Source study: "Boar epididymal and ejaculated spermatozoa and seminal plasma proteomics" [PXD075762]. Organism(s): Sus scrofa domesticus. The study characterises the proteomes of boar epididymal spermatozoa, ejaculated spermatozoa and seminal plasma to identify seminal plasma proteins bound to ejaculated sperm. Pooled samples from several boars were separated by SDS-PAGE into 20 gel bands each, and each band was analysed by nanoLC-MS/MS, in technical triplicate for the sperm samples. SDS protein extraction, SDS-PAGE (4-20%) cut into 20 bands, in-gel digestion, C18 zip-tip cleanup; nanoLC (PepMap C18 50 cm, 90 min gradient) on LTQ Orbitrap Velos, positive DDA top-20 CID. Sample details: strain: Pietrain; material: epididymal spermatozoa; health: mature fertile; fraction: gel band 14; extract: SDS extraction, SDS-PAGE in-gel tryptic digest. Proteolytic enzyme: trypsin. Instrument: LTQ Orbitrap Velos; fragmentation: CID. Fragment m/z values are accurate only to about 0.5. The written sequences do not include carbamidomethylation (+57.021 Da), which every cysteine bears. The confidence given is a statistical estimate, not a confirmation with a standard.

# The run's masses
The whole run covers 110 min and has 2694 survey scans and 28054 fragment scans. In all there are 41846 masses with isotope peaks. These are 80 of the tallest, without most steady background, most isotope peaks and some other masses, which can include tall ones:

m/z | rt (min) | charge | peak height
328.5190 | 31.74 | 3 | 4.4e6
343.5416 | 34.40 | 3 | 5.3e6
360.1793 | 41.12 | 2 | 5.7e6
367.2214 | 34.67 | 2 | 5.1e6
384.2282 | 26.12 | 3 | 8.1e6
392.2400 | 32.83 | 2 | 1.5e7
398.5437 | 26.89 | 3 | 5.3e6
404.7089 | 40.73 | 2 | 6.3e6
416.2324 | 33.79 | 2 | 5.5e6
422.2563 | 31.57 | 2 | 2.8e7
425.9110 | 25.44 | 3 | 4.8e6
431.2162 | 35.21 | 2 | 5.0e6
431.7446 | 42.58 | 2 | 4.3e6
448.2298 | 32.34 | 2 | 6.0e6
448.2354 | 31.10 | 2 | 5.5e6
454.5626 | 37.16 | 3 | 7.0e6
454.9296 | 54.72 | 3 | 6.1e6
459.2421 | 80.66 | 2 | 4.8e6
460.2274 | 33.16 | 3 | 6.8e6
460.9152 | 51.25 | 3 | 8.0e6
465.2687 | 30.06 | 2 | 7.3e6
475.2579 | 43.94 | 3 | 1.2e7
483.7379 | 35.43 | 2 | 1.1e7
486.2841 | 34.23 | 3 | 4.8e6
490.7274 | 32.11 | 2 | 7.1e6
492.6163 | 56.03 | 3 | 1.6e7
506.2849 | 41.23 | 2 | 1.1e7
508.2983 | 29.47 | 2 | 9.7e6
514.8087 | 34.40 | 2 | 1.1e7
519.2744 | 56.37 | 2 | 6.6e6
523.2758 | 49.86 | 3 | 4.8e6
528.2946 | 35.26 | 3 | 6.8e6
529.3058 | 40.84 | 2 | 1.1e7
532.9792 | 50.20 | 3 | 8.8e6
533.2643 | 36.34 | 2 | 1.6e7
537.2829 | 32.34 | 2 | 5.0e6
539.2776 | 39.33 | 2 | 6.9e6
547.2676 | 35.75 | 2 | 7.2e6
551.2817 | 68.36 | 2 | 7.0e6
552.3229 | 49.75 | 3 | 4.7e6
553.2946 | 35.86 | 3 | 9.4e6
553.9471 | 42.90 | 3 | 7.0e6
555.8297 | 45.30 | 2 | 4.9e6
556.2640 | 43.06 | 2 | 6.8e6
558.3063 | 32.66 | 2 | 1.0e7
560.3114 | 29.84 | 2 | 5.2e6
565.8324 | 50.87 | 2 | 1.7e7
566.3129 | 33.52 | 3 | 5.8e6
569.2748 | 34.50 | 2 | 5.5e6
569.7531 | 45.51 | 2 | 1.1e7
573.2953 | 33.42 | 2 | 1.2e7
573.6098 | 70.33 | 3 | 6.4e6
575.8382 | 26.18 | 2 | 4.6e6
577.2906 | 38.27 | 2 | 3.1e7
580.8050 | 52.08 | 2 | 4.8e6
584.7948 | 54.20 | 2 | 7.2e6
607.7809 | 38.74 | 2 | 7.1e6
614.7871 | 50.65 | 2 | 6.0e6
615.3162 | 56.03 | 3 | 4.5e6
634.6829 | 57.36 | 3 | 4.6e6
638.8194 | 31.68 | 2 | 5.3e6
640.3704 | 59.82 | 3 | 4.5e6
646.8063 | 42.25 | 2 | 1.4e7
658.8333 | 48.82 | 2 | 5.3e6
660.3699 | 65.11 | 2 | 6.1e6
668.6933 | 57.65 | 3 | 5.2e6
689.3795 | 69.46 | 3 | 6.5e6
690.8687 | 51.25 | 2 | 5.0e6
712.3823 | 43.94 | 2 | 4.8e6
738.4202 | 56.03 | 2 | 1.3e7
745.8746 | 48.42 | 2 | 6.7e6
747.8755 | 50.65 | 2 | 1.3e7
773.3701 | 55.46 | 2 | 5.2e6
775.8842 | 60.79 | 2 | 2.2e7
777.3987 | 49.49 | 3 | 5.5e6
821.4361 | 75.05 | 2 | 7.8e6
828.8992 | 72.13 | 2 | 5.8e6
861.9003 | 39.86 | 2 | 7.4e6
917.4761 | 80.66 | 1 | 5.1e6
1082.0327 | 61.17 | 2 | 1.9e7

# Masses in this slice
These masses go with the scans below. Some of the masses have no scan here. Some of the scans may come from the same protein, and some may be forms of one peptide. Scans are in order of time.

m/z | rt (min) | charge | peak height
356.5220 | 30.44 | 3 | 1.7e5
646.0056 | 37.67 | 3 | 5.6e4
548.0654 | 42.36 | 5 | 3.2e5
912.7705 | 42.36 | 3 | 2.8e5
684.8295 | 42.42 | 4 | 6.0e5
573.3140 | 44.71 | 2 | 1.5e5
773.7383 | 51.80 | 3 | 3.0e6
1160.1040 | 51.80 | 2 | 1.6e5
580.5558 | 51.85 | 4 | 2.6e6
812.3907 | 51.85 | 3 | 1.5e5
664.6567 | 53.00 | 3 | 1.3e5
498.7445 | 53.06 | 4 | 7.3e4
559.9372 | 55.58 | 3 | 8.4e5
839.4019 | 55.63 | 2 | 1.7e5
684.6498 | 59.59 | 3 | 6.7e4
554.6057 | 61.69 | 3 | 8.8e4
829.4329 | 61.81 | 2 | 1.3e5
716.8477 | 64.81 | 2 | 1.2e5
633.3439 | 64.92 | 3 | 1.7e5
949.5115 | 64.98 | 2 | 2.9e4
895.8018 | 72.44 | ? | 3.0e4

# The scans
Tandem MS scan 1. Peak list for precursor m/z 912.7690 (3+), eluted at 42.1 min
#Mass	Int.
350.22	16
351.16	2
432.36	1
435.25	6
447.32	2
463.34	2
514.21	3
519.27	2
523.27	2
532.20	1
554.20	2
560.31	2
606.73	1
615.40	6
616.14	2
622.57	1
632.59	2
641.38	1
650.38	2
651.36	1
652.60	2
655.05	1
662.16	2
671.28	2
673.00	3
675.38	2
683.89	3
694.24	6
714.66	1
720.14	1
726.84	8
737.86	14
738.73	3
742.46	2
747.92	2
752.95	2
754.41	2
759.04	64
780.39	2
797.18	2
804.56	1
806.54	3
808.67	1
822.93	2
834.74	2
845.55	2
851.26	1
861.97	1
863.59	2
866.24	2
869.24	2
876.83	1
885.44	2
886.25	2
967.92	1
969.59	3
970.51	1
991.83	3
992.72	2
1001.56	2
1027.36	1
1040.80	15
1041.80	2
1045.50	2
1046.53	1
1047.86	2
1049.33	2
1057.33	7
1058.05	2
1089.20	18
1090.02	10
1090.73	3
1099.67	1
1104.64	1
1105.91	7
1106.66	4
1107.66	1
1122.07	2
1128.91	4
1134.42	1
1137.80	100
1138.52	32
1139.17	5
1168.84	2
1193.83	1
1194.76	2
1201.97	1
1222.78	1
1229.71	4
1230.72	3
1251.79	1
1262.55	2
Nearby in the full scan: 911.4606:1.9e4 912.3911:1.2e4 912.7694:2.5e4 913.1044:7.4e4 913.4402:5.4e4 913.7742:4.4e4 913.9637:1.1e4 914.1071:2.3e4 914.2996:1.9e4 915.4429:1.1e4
ID: SFDIPPPPM(+15.99)DEKHPYYSSISKER [confident, 99%]
Source protein: Phosphoglycerate mutase (PGAM2, B5KJG2)
Labelled peaks:
  519.27 y4
  806.54 y7 +SSI
  969.59 y8 +Y
  1229.71 y10 +PY
  683.89 y11^2 +H
  1040.80 y17^2
  1089.20 y18^2 +P
  1137.80 y19^2 +P
  759.04 y19^3
  350.22 b3 +SFD
  463.34 b4 +I
  560.31 b5 +P
  351.16 b3 isotope
  970.51 y8 isotope
  1230.72 y10 isotope

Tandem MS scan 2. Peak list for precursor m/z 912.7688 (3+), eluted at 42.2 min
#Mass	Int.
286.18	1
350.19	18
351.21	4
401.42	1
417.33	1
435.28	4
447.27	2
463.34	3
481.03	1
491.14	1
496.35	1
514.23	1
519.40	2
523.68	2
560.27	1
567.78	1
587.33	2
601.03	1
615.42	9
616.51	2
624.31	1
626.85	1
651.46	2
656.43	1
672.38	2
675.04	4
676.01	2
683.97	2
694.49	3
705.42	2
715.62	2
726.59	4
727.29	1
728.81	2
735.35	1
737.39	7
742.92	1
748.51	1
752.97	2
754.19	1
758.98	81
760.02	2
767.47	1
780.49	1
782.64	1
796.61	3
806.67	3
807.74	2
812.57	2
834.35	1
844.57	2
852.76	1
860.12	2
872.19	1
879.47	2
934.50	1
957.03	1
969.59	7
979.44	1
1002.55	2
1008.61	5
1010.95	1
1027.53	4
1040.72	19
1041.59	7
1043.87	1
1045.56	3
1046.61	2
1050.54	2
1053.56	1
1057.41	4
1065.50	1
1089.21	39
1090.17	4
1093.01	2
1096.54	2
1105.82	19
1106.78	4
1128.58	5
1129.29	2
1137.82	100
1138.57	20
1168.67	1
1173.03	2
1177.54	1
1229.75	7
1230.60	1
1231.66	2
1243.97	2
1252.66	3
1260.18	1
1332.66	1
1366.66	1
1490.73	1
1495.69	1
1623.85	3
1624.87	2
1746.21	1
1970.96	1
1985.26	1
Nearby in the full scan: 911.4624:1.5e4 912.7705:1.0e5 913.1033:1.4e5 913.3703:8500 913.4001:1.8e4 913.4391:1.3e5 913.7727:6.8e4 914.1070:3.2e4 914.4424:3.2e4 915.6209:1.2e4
Same precursor as scan 1 and at about the same time. Recurring here: that scan's b4, y8, y10, y11^2, y17^2, y18^2, y19^2 and y19^3.
ID: SFDIPPPPM(+15.99)DEKHPYYSSISKER [confident, 98%]
Source protein: Phosphoglycerate mutase (PGAM2, B5KJG2)
Labelled peaks:
  969.59 y8
  1229.75 y10 +PY
  683.97 y11^2 +H
  1623.85 y13 +EK
  812.57 y13^2
  1040.72 y17^2
  1089.21 y18^2 +P
  1137.82 y19^2 +P
  758.98 y19^3
  796.61 y20^3 +I
  350.19 b3 +SFD
  463.34 b4 +I
  675.04 y11-H2O^2
  1128.58 y19-H2O^2
  435.28 a4
  615.42 y5-NH3 or y10^2
  351.21 b3 isotope
  1230.60 y10 isotope
  1624.87 y13 isotope

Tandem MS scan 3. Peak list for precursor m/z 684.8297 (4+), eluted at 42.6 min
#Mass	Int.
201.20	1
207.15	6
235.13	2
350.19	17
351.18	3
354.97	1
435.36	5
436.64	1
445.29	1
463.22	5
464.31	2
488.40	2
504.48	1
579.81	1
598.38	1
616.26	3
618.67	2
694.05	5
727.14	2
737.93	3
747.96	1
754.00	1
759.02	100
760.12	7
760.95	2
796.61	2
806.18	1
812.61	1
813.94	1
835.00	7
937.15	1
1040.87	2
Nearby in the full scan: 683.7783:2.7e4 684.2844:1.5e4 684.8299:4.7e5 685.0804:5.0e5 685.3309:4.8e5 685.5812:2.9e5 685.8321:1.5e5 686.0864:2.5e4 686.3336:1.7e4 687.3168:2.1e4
The same neutral mass as scan 1, at another charge and at about the same time. The peaks in common include that scan's b3, b4 and y19^3.
ID: SFDIPPPPM(+15.99)DEKHPYYSSISKER [fairly confident, 90%]
Source protein: Phosphoglycerate mutase (PGAM2, B5KJG2)
Labelled peaks:
  694.05 y17^3
  759.02 y19^3 +PP
  796.61 y20^3 +I
  835.00 y21^3 +D
  350.19 b3 +SFD
  463.22 b4 +I
  207.15 a2
  435.36 a4
  351.18 b3 isotope
  464.31 b4 isotope

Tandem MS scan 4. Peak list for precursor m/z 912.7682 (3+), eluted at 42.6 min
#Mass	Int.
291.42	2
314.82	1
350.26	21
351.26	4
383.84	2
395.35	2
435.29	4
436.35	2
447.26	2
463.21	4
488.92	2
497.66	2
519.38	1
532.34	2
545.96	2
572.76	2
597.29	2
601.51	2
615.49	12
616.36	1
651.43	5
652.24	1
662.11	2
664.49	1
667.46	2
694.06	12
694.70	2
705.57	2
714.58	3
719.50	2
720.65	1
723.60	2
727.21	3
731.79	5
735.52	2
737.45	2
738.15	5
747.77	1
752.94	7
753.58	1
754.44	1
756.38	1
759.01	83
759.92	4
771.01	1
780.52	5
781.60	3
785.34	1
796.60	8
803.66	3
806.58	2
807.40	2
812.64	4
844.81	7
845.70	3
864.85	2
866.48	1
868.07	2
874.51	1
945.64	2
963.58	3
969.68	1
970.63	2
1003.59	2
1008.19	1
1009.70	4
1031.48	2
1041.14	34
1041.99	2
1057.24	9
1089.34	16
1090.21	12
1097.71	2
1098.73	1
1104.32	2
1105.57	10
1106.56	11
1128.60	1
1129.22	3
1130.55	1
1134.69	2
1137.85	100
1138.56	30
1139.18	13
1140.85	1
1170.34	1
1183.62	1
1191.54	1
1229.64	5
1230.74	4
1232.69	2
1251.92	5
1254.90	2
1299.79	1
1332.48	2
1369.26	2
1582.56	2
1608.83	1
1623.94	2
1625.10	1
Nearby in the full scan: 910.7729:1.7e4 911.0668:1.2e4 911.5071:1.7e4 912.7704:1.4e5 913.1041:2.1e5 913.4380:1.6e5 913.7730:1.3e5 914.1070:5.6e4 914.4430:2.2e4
Same precursor as scan 2 and at about the same time. Recurring here: scan 2's b3, b4, y10, y13^2, y18^2, y19^2, y19^3 and y20^3.
ID: SFDIPPPPM(+15.99)DEKHPYYSSISKER [leaning, 70%]; something unlisted [doubtful, 30%]
Source protein: Phosphoglycerate mutase (PGAM2, B5KJG2), if the peptide is right
Labelled peaks:
  719.50 y6
  1229.64 y10
  812.64 y13^2 +EKH
  694.06 y17^3
  1089.34 y18^2 +P
  1137.85 y19^2 +P
  759.01 y19^3
  796.60 y20^3 +I
  1251.92 y21^2 +D
  350.26 b3 +SFD
  463.21 b4 +I
  1009.70 b17^2
  1031.48 y17-H2O^2
  435.29 a4
  532.34 a5
  615.49 y10^2 or y5-NH3
  351.26 b3 isotope
  720.65 y6 isotope
  1230.74 y10 isotope

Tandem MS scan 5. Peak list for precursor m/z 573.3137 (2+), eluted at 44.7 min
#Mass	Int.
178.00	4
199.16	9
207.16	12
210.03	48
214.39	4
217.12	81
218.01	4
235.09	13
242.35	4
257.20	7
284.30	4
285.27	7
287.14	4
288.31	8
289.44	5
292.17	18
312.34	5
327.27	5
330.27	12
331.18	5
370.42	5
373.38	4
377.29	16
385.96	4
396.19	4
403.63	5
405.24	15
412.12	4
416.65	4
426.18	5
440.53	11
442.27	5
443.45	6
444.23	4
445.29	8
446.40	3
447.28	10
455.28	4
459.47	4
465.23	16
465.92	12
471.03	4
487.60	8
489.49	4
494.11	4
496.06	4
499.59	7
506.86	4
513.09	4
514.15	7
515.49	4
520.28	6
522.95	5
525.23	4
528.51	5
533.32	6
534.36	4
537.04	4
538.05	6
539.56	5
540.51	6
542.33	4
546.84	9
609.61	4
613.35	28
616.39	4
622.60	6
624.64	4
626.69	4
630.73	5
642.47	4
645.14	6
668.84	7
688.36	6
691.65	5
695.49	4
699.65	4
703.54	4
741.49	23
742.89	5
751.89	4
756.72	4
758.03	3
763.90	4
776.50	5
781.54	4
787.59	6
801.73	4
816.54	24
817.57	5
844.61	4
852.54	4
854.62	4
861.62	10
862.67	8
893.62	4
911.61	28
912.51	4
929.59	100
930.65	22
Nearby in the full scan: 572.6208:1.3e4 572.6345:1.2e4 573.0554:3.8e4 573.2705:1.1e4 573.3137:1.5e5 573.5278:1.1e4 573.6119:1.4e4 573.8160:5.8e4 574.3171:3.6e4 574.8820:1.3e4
ID: YAGLKPGELPT [confident, 99%]
Source protein: Phosphoglycerate mutase (PGAM2, B5KJG2)
Labelled peaks:
  217.12 y2 +PT
  330.27 y3 +L
  613.35 y6 +PGE
  741.49 y7 +K
  854.62 y8 +L
  911.61 y9 +G
  235.09 b2 +YA
  292.17 b3 +G
  405.24 b4 +L
  533.32 b5 +K
  816.54 b8 +PGE
  929.59 b9 +L
  199.16 y2-H2O
  447.28 y9-H2O^2
  207.16 a2
  377.29 a4
  817.57 b8 isotope
  930.65 b9 isotope

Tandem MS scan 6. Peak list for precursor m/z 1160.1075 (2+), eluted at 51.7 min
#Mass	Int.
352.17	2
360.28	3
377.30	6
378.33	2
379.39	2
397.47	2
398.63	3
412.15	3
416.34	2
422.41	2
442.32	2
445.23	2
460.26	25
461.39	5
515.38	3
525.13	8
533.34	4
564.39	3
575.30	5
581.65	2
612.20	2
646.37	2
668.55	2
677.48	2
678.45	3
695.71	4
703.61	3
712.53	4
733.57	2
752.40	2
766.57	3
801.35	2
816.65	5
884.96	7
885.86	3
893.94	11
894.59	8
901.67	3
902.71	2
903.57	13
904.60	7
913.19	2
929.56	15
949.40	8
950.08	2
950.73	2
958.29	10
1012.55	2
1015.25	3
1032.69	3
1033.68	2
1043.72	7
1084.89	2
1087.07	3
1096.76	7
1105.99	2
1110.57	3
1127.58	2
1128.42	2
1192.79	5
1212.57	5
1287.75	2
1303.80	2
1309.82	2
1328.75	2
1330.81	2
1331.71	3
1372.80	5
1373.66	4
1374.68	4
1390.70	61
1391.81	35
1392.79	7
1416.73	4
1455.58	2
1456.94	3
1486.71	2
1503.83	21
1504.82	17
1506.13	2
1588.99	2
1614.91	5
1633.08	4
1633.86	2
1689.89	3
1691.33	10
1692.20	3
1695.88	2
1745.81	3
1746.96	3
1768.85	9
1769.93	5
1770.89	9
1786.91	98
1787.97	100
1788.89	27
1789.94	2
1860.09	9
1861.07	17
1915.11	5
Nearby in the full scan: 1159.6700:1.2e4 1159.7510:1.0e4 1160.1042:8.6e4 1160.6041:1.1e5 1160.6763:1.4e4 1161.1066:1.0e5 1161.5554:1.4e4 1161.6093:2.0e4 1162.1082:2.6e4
Relative to scan 5, this peptide measures about 1173.59 Da heavier. The peaks in common include scan 5's b5 and b9. Moved by the same mass: scan 5's y2 to 1390.70 (y12 here), y3 to 1503.83 (y13 here), y6 to 1786.91 (y16 here), y7 to 1915.11 (y17 here).
ID: YAGLKPGELPTCESLKDTIAR [confident, 99%]
Source protein: Phosphoglycerate mutase (PGAM2, B5KJG2)
Labelled peaks:
  460.26 y4
  575.30 y5 +D
  903.57 y8 +SLK
  1032.69 y9 +E
  1390.70 y12 +PTC
  1503.83 y13 +L
  1689.89 y15 +GE
  1786.91 y16 +P
  893.94 y16^2
  1915.11 y17 +K
  958.29 y17^2
  533.34 b5
  929.56 b9
  1127.58 b11 +PT
  1287.75 b12 +C
  1416.73 b13 +E
  1860.09 b17
  442.32 y4-H2O
  1372.80 y12-H2O
  1614.91 y14-H2O
  1768.85 y16-H2O
  515.38 b5-H2O
  1110.57 b11-NH3
  377.30 a4
  901.67 a9
  461.39 y4 isotope
  904.60 y8 isotope
  1033.68 y9 isotope
  1128.42 b11 isotope
  1391.81 y12 isotope
  1504.82 y13 isotope
  1787.97 y16 isotope

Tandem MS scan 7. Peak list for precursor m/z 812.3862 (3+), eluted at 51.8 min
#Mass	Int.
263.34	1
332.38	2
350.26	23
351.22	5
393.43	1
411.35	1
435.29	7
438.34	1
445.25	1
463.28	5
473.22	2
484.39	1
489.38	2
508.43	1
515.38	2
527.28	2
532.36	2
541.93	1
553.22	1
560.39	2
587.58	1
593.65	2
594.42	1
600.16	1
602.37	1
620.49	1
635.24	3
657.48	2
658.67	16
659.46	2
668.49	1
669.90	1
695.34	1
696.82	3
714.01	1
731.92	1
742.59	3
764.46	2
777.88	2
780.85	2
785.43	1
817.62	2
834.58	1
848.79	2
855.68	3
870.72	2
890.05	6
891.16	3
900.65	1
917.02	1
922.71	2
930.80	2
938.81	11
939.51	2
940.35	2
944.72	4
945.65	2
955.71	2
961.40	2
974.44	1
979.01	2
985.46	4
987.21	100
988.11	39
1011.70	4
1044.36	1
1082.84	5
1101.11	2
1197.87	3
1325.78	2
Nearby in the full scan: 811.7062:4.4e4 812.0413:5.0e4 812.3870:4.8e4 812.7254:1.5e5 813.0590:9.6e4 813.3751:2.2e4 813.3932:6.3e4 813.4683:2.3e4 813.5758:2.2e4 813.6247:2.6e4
Relative to scan 2, the neutral mass is about 301.15 Da lighter. Recurring here: that scan's b3 and b4. Moved by the same mass, divided by the ion's charge: that scan's y17^2 to 890.05 (y15^2 here), y18^2 to 938.81 (y16^2 here), y19^2 to 987.21 (y17^2 here), y19^3 to 658.67 (y17^3 here).
ID: SFDIPPPPMDEKHPYYSSISK [fairly confident, 90%]
Source protein: Phosphoglycerate mutase (PGAM2, B5KJG2)
Labelled peaks:
  944.72 y8
  890.05 y15^2
  938.81 y16^2 +P
  987.21 y17^2 +P
  658.67 y17^3
  1101.11 y19^2 +DI
  350.26 b3 +SFD
  463.28 b4 +I
  435.29 a4
  351.22 b3 isotope
  945.65 y8 isotope

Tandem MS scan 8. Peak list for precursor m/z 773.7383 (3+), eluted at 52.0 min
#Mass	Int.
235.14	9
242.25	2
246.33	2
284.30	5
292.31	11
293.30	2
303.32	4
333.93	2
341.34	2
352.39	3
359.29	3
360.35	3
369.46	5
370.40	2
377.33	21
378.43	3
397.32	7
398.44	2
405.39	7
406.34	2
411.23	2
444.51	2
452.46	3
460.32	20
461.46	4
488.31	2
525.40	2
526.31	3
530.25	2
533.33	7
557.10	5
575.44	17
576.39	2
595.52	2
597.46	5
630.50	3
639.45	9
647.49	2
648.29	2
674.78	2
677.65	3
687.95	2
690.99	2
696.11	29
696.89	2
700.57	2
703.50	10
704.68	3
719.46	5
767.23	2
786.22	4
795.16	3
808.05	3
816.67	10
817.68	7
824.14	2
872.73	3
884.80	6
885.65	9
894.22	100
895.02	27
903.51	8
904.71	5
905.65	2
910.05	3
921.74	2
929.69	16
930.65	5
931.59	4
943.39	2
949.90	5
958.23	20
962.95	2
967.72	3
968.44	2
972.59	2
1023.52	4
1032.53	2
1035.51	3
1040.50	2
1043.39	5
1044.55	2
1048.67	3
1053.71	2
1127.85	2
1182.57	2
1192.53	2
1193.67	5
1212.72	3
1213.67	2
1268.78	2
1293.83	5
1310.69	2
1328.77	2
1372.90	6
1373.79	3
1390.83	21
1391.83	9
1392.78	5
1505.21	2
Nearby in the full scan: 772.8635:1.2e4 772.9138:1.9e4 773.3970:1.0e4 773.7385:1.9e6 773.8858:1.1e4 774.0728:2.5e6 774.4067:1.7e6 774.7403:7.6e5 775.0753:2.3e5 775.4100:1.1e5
Same neutral mass as scan 6, in a different charge state and at about the same time. Recurring here: that scan's b5, b9, y4, y5, y8, y12, y16^2 and y17^2.
ID: YAGLKPGELPTCESLKDTIAR [confident, 99%]
Source protein: Phosphoglycerate mutase (PGAM2, B5KJG2)
Labelled peaks:
  359.29 y3 +IAR
  460.32 y4 +T
  575.44 y5 +D
  703.50 y6 +K
  903.51 y8 +SL
  1293.83 y11 +TCE
  1390.83 y12 +P
  894.22 y16^2
  958.23 y17^2 +K
  639.45 y17^3
  1043.39 y19^2 +GL
  235.14 b2 +YA
  292.31 b3 +G
  405.39 b4 +L
  533.33 b5 +K
  630.50 b6 +P
  929.69 b9 +GEL
  377.33 a4
  696.11 y12^2 or y19^3
  816.67 y7 or b8
  885.65 y8-H2O or y16-NH3^2
  406.34 b4 isotope
  461.46 y4 isotope
  576.39 y5 isotope
  704.68 y6 isotope
  1391.83 y12 isotope

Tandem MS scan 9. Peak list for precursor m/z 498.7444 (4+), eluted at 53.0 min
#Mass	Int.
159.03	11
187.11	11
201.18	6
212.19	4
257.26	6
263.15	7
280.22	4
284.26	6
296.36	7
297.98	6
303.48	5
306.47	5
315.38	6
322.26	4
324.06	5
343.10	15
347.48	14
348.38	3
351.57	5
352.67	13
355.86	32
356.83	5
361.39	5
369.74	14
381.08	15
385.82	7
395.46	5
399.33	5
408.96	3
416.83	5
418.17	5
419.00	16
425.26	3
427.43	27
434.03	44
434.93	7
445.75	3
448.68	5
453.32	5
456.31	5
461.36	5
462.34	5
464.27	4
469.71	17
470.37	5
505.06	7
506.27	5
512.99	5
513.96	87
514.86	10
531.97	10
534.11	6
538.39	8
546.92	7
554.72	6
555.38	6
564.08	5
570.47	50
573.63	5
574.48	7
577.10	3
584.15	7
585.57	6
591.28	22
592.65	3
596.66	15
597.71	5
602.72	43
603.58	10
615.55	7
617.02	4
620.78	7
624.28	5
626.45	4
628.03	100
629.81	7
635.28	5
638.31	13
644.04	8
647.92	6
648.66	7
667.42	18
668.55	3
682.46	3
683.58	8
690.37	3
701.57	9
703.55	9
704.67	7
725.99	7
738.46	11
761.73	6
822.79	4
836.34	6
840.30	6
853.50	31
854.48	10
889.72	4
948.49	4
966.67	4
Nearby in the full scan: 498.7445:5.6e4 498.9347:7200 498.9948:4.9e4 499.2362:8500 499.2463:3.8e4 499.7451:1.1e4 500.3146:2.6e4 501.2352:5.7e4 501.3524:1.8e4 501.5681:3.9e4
ID: DAKM(+15.99)EFDICYTSVLKR [confident, 99%]
Source protein: Phosphoglycerate mutase (PGAM2, B5KJG2)
Labelled peaks:
  303.48 y2 +KR
  703.55 y6
  352.67 y6^2
  434.03 y7^2 +Y
  513.96 y8^2 +C
  343.10 y8^3
  570.47 y9^2 +I
  628.03 y10^2 +D
  701.57 y11^2 +F
  187.11 b2 +DA
  315.38 b3 +K
  591.28 b5 +M(+15.99)E
  738.46 b6 +F
  369.74 b6^2
  853.50 b7 +D
  427.43 b7^2
  966.67 b8 +I
  602.72 y5 or y14^3
  854.48 b7 isotope

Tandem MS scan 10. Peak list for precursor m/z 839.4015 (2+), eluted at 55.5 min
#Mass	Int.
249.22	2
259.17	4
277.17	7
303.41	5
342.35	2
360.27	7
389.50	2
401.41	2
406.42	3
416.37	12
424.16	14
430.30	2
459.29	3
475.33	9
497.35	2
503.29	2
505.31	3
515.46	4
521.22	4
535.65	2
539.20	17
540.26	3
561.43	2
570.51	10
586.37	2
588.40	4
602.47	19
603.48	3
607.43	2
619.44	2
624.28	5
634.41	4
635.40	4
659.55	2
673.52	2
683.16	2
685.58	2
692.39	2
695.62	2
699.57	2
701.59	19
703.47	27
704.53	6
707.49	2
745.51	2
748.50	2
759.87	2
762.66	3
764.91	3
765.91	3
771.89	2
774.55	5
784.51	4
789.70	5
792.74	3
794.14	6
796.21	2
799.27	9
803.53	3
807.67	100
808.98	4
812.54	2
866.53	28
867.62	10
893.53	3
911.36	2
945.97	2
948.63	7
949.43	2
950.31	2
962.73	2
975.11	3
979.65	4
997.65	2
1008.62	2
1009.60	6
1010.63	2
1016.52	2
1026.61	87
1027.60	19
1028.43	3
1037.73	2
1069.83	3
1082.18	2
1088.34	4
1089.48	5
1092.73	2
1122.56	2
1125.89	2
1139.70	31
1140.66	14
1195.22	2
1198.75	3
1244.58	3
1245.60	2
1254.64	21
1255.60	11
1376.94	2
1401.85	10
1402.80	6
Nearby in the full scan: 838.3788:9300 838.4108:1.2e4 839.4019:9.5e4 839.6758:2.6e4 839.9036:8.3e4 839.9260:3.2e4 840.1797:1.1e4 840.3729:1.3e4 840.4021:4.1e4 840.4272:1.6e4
Compared with scan 9, this peptide measures about 314.16 Da lighter. The peaks in common include scan 9's y2, y6, y9^2 and y11^2. Shifted by that mass: scan 9's b5 to 277.17 (b2 here), b6 to 424.16 (b3 here), b7 to 539.20 (b4 here).
ID: M(+15.99)EFDICYTSVLKR [confident, 99%]
Source protein: Phosphoglycerate mutase (PGAM2, B5KJG2)
Labelled peaks:
  303.41 y2 +KR
  416.37 y3 +L
  515.46 y4 +V
  602.47 y5 +S
  703.47 y6 +T
  866.53 y7 +Y
  1026.61 y8 +C
  1139.70 y9 +I
  570.51 y9^2
  1254.64 y10 +D
  1401.85 y11 +F
  701.59 y11^2
  765.91 y12^2 +E
  277.17 b2 +M(+15.99)E
  424.16 b3 +F
  539.20 b4 +D
  497.35 y4-H2O
  1008.62 y8-H2O
  1009.60 y8-NH3
  259.17 b2-H2O
  521.22 b4-H2O
  634.41 b5-H2O
  1244.58 b10-H2O
  624.28 a5
  540.26 b4 isotope
  603.48 y5 isotope
  704.53 y6 isotope
  867.62 y7 isotope
  1010.63 y8-NH3 isotope
  1027.60 y8 isotope
  1140.66 y9 isotope
  1245.60 b10-H2O isotope
  1255.60 y10 isotope
  1402.80 y11 isotope

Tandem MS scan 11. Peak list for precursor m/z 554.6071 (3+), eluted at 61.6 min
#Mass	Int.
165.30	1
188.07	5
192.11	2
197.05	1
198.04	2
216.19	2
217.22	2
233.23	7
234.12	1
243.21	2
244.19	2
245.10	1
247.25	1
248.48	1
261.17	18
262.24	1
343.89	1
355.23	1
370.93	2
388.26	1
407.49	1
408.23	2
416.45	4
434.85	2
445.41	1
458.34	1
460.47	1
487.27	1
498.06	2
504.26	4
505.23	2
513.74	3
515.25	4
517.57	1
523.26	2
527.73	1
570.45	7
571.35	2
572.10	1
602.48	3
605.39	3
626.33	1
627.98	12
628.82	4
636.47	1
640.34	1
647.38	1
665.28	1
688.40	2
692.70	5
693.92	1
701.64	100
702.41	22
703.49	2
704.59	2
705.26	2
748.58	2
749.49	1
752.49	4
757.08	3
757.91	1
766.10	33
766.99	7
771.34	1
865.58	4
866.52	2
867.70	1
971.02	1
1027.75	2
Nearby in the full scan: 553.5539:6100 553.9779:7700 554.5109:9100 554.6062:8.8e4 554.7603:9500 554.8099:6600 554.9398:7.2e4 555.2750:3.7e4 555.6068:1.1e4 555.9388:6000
Against scan 10, the neutral mass is about 15.99 Da lighter. Recurring here: that scan's y3, y5, y9^2, y11^2 and y12^2. Shifted by that mass: scan 10's b2 to 261.17, b3 to 408.23.
ID: MEFDICYTSVLKR [confident, 99%]
Source protein: Phosphoglycerate mutase (PGAM2, B5KJG2)
Labelled peaks:
  416.45 y3 +LKR
  602.48 y5 +SV
  513.74 y8^2 +CYT
  570.45 y9^2 +I
  627.98 y10^2 +D
  701.64 y11^2 +F
  766.10 y12^2 +E
  261.17 b2 +ME
  408.23 b3 +F
  757.08 y12-H2O^2
  233.23 a2

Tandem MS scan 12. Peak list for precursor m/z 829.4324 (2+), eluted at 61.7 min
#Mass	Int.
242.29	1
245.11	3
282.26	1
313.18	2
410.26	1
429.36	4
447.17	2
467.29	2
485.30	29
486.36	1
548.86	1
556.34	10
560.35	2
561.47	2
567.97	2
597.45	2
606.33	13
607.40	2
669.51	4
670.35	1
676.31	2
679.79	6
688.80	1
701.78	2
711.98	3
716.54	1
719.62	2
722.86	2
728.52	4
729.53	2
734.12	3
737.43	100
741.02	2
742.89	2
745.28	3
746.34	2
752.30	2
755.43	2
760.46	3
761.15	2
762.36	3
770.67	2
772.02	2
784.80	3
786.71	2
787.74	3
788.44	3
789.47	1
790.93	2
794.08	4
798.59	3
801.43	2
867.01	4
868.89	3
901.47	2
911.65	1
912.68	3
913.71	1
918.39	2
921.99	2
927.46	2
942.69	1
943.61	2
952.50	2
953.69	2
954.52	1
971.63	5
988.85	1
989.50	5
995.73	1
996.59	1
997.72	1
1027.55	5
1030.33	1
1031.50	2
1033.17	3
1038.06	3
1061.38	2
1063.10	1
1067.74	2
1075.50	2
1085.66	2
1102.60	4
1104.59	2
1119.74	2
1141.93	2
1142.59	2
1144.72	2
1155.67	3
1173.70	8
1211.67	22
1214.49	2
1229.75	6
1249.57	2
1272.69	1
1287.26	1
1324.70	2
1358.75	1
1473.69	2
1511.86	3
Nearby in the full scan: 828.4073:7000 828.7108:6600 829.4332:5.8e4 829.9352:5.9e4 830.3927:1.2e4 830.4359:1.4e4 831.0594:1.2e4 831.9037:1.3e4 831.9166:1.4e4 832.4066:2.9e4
ID: ALPFW(+15.99)NDEIAPQIK [fairly confident, 90%]
Source protein: Phosphoglycerate mutase (PGAM2, B5KJG2)
Labelled peaks:
  485.30 y4
  556.34 y5 +A
  669.51 y6 +I
  798.59 y7 +E
  1027.55 y9 +ND
  1229.75 y10 +W(+15.99)
  737.43 y12^2 +PF
  794.08 y13^2 +L
  429.36 b4
  745.28 b6 +W(+15.99)N
  989.50 b8 +DE
  1102.60 b9 +I
  1173.70 b10 +A
  1511.86 b13 +PQI
  1211.67 y10-H2O
  606.33 y10-H2O^2
  971.63 b8-H2O
  1155.67 b10-H2O
  486.36 y4 isotope
  670.35 y6 isotope

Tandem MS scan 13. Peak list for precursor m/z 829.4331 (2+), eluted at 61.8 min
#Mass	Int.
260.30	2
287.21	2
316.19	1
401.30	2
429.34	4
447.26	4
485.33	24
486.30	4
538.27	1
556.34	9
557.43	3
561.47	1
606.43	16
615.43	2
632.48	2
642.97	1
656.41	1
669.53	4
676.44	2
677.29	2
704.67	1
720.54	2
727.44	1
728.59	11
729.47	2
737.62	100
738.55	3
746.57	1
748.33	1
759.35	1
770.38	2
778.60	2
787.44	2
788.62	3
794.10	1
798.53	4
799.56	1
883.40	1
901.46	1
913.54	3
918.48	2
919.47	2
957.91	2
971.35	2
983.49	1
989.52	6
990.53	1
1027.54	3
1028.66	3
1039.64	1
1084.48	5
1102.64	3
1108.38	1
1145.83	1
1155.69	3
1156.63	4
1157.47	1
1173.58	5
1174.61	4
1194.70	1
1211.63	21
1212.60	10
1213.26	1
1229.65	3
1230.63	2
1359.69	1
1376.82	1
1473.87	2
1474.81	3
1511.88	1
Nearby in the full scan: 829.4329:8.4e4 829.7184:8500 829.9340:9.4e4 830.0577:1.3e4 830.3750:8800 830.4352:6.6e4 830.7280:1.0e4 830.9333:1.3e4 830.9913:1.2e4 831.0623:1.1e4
The same precursor as scan 12 and at about the same time. The peaks in common include scan 12's b10, y4, y5, y6, y7, y9, y10 and y12^2.
ID: ALPFW(+15.99)NDEIAPQIK [fairly confident, 90%]
Source protein: Phosphoglycerate mutase (PGAM2, B5KJG2)
Labelled peaks:
  485.33 y4
  556.34 y5 +A
  669.53 y6 +I
  798.53 y7 +E
  913.54 y8 +D
  1027.54 y9 +N
  1229.65 y10 +W(+15.99)
  737.62 y12^2 +PF
  429.34 b4
  989.52 b8
  1102.64 b9 +I
  1173.58 b10 +A
  1211.63 y10-H2O
  606.43 y10-H2O^2
  728.59 y12-H2O^2
  1084.48 b9-H2O
  1155.69 b10-H2O
  1156.63 b10-NH3
  401.30 a4
  486.30 y4 isotope
  557.43 y5 isotope
  799.56 y7 isotope
  990.53 b8 isotope
  1157.47 b10-NH3 isotope
  1174.61 b10 isotope
  1230.63 y10 isotope

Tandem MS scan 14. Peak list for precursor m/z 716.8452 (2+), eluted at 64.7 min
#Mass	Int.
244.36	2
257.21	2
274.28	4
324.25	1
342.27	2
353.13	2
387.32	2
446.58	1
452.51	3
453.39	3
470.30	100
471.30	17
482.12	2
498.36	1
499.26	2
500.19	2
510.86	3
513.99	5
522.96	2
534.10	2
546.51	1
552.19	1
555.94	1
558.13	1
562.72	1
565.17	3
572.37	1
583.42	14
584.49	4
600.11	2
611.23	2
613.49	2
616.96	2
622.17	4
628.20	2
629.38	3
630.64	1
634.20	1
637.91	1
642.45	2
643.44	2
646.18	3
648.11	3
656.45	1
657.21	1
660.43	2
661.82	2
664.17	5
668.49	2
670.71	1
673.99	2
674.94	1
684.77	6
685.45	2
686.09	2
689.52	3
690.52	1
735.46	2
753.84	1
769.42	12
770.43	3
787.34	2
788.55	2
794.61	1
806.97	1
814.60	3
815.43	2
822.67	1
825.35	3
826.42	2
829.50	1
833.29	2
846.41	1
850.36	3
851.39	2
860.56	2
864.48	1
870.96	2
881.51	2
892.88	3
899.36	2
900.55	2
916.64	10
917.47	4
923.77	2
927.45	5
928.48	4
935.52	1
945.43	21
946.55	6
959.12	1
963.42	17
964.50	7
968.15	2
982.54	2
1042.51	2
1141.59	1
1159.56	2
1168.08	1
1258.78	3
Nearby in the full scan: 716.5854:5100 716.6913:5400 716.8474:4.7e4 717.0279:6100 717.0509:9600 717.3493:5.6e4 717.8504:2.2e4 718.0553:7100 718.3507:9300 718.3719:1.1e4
ID: DGTDQM(+15.99)WLPVVR [confident, 99%]
Source protein: Phosphoglycerate mutase (PGAM2, B5KJG2)
Labelled peaks:
  470.30 y4
  583.42 y5 +L
  769.42 y6 +W
  916.64 y7 +M(+15.99)
  664.17 b6
  850.36 b7 +W
  963.42 b8 +L
  1258.78 b11 +PVV
  646.18 b6-H2O
  833.29 b7-NH3
  945.43 b8-H2O
  471.30 y4 isotope
  584.49 y5 isotope
  770.43 y6 isotope
  917.47 y7 isotope
  964.50 b8 isotope

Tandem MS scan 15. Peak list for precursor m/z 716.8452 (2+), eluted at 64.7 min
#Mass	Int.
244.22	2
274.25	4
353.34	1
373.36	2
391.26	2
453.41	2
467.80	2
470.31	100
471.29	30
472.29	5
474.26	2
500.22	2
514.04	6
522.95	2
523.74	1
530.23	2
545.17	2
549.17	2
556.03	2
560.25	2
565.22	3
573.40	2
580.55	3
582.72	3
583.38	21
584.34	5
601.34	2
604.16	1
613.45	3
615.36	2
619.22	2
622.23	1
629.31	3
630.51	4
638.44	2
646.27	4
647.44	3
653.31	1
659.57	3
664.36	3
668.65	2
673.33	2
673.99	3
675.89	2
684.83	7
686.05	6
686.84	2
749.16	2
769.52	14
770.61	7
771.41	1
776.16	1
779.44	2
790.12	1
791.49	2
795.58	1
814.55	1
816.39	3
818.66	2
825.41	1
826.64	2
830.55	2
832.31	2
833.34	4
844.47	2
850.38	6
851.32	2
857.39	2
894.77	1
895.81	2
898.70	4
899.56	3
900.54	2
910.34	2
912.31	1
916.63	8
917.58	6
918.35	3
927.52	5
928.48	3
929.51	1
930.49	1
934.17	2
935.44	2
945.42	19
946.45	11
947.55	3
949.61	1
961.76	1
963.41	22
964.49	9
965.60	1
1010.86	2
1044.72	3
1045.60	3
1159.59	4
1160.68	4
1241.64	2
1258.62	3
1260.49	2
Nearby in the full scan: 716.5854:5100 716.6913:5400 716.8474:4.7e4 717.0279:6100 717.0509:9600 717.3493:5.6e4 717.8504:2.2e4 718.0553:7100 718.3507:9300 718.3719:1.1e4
Same precursor as scan 14 and at about the same time. Shared peaks include scan 14's b6, b7, b8, b11, y4, y5, y6 and y7.
ID: DGTDQM(+15.99)WLPVVR [confident, 99%]
Source protein: Phosphoglycerate mutase (PGAM2, B5KJG2)
Labelled peaks:
  470.31 y4
  583.38 y5 +L
  769.52 y6 +W
  916.63 y7 +M(+15.99)
  1044.72 y8 +Q
  522.95 y8^2
  659.57 y11^2 +GTD
  664.36 b6
  850.38 b7 +W
  963.41 b8 +L
  1258.62 b11 +PVV
  453.41 y4-NH3
  500.22 b5-NH3
  646.27 b6-H2O
  833.34 b7-NH3
  945.42 b8-H2O
  935.44 a8
  471.29 y4 isotope
  584.34 y5 isotope
  770.61 y6 isotope
  851.32 b7 isotope
  964.49 b8 isotope

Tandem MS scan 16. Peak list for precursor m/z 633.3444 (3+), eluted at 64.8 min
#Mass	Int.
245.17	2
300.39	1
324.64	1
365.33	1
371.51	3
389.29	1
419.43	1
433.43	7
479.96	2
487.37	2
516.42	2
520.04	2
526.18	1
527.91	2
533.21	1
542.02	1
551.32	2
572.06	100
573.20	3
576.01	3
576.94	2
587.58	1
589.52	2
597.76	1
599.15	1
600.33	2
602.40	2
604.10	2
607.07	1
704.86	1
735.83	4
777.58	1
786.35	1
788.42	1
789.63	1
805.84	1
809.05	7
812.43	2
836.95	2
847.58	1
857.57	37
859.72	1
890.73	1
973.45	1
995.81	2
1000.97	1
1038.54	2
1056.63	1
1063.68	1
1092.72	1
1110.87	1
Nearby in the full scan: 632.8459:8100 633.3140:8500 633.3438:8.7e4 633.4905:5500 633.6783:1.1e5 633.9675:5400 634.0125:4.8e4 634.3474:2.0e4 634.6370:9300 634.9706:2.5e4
ID: ALPFWNDEIAPQIKAGK [confident, 99%]
Source protein: Phosphoglycerate mutase (PGAM2, B5KJG2)
Labelled peaks:
  371.51 y7^2
  735.83 y13^2
  809.05 y14^2 +F
  857.57 y15^2 +P
  572.06 y15^3
  487.37 b8^2

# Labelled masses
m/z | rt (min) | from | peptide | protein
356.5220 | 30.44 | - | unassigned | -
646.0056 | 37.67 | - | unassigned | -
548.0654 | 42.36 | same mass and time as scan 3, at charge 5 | SFDIPPPPM(+15.99)DEKHPYYSSISKER | PGAM2
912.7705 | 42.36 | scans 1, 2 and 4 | SFDIPPPPM(+15.99)DEKHPYYSSISKER | PGAM2
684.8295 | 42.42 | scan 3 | SFDIPPPPM(+15.99)DEKHPYYSSISKER | PGAM2
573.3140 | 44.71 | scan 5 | YAGLKPGELPT | PGAM2
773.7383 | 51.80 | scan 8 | YAGLKPGELPTCESLKDTIAR | PGAM2
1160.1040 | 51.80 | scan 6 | YAGLKPGELPTCESLKDTIAR | PGAM2
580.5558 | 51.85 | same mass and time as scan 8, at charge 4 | YAGLKPGELPTCESLKDTIAR | PGAM2
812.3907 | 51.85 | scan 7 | SFDIPPPPMDEKHPYYSSISK | PGAM2
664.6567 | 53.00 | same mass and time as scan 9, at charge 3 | DAKM(+15.99)EFDICYTSVLKR | PGAM2
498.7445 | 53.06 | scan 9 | DAKM(+15.99)EFDICYTSVLKR | PGAM2
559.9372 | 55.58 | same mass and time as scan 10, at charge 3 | M(+15.99)EFDICYTSVLKR | PGAM2
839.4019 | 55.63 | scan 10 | M(+15.99)EFDICYTSVLKR | PGAM2
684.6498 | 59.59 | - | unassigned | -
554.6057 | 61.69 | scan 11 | MEFDICYTSVLKR | PGAM2
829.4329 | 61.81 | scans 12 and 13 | ALPFW(+15.99)NDEIAPQIK | PGAM2
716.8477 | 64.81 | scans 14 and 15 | DGTDQM(+15.99)WLPVVR | PGAM2
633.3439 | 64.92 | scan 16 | ALPFWNDEIAPQIKAGK | PGAM2
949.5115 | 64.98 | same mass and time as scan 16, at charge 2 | ALPFWNDEIAPQIKAGK | PGAM2
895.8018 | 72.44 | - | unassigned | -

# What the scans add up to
- Scans 1, 2, 3, 5, 6, 7, 8, 9, 10, 11, 12, 13, 14, 15 and 16: 9 peptides of Phosphoglycerate mutase (PGAM2, B5KJG2). These scans cover residues 47-62, 72-83, 118-140 and 142-179 of its 253 residues. Scan 4 may belong here too.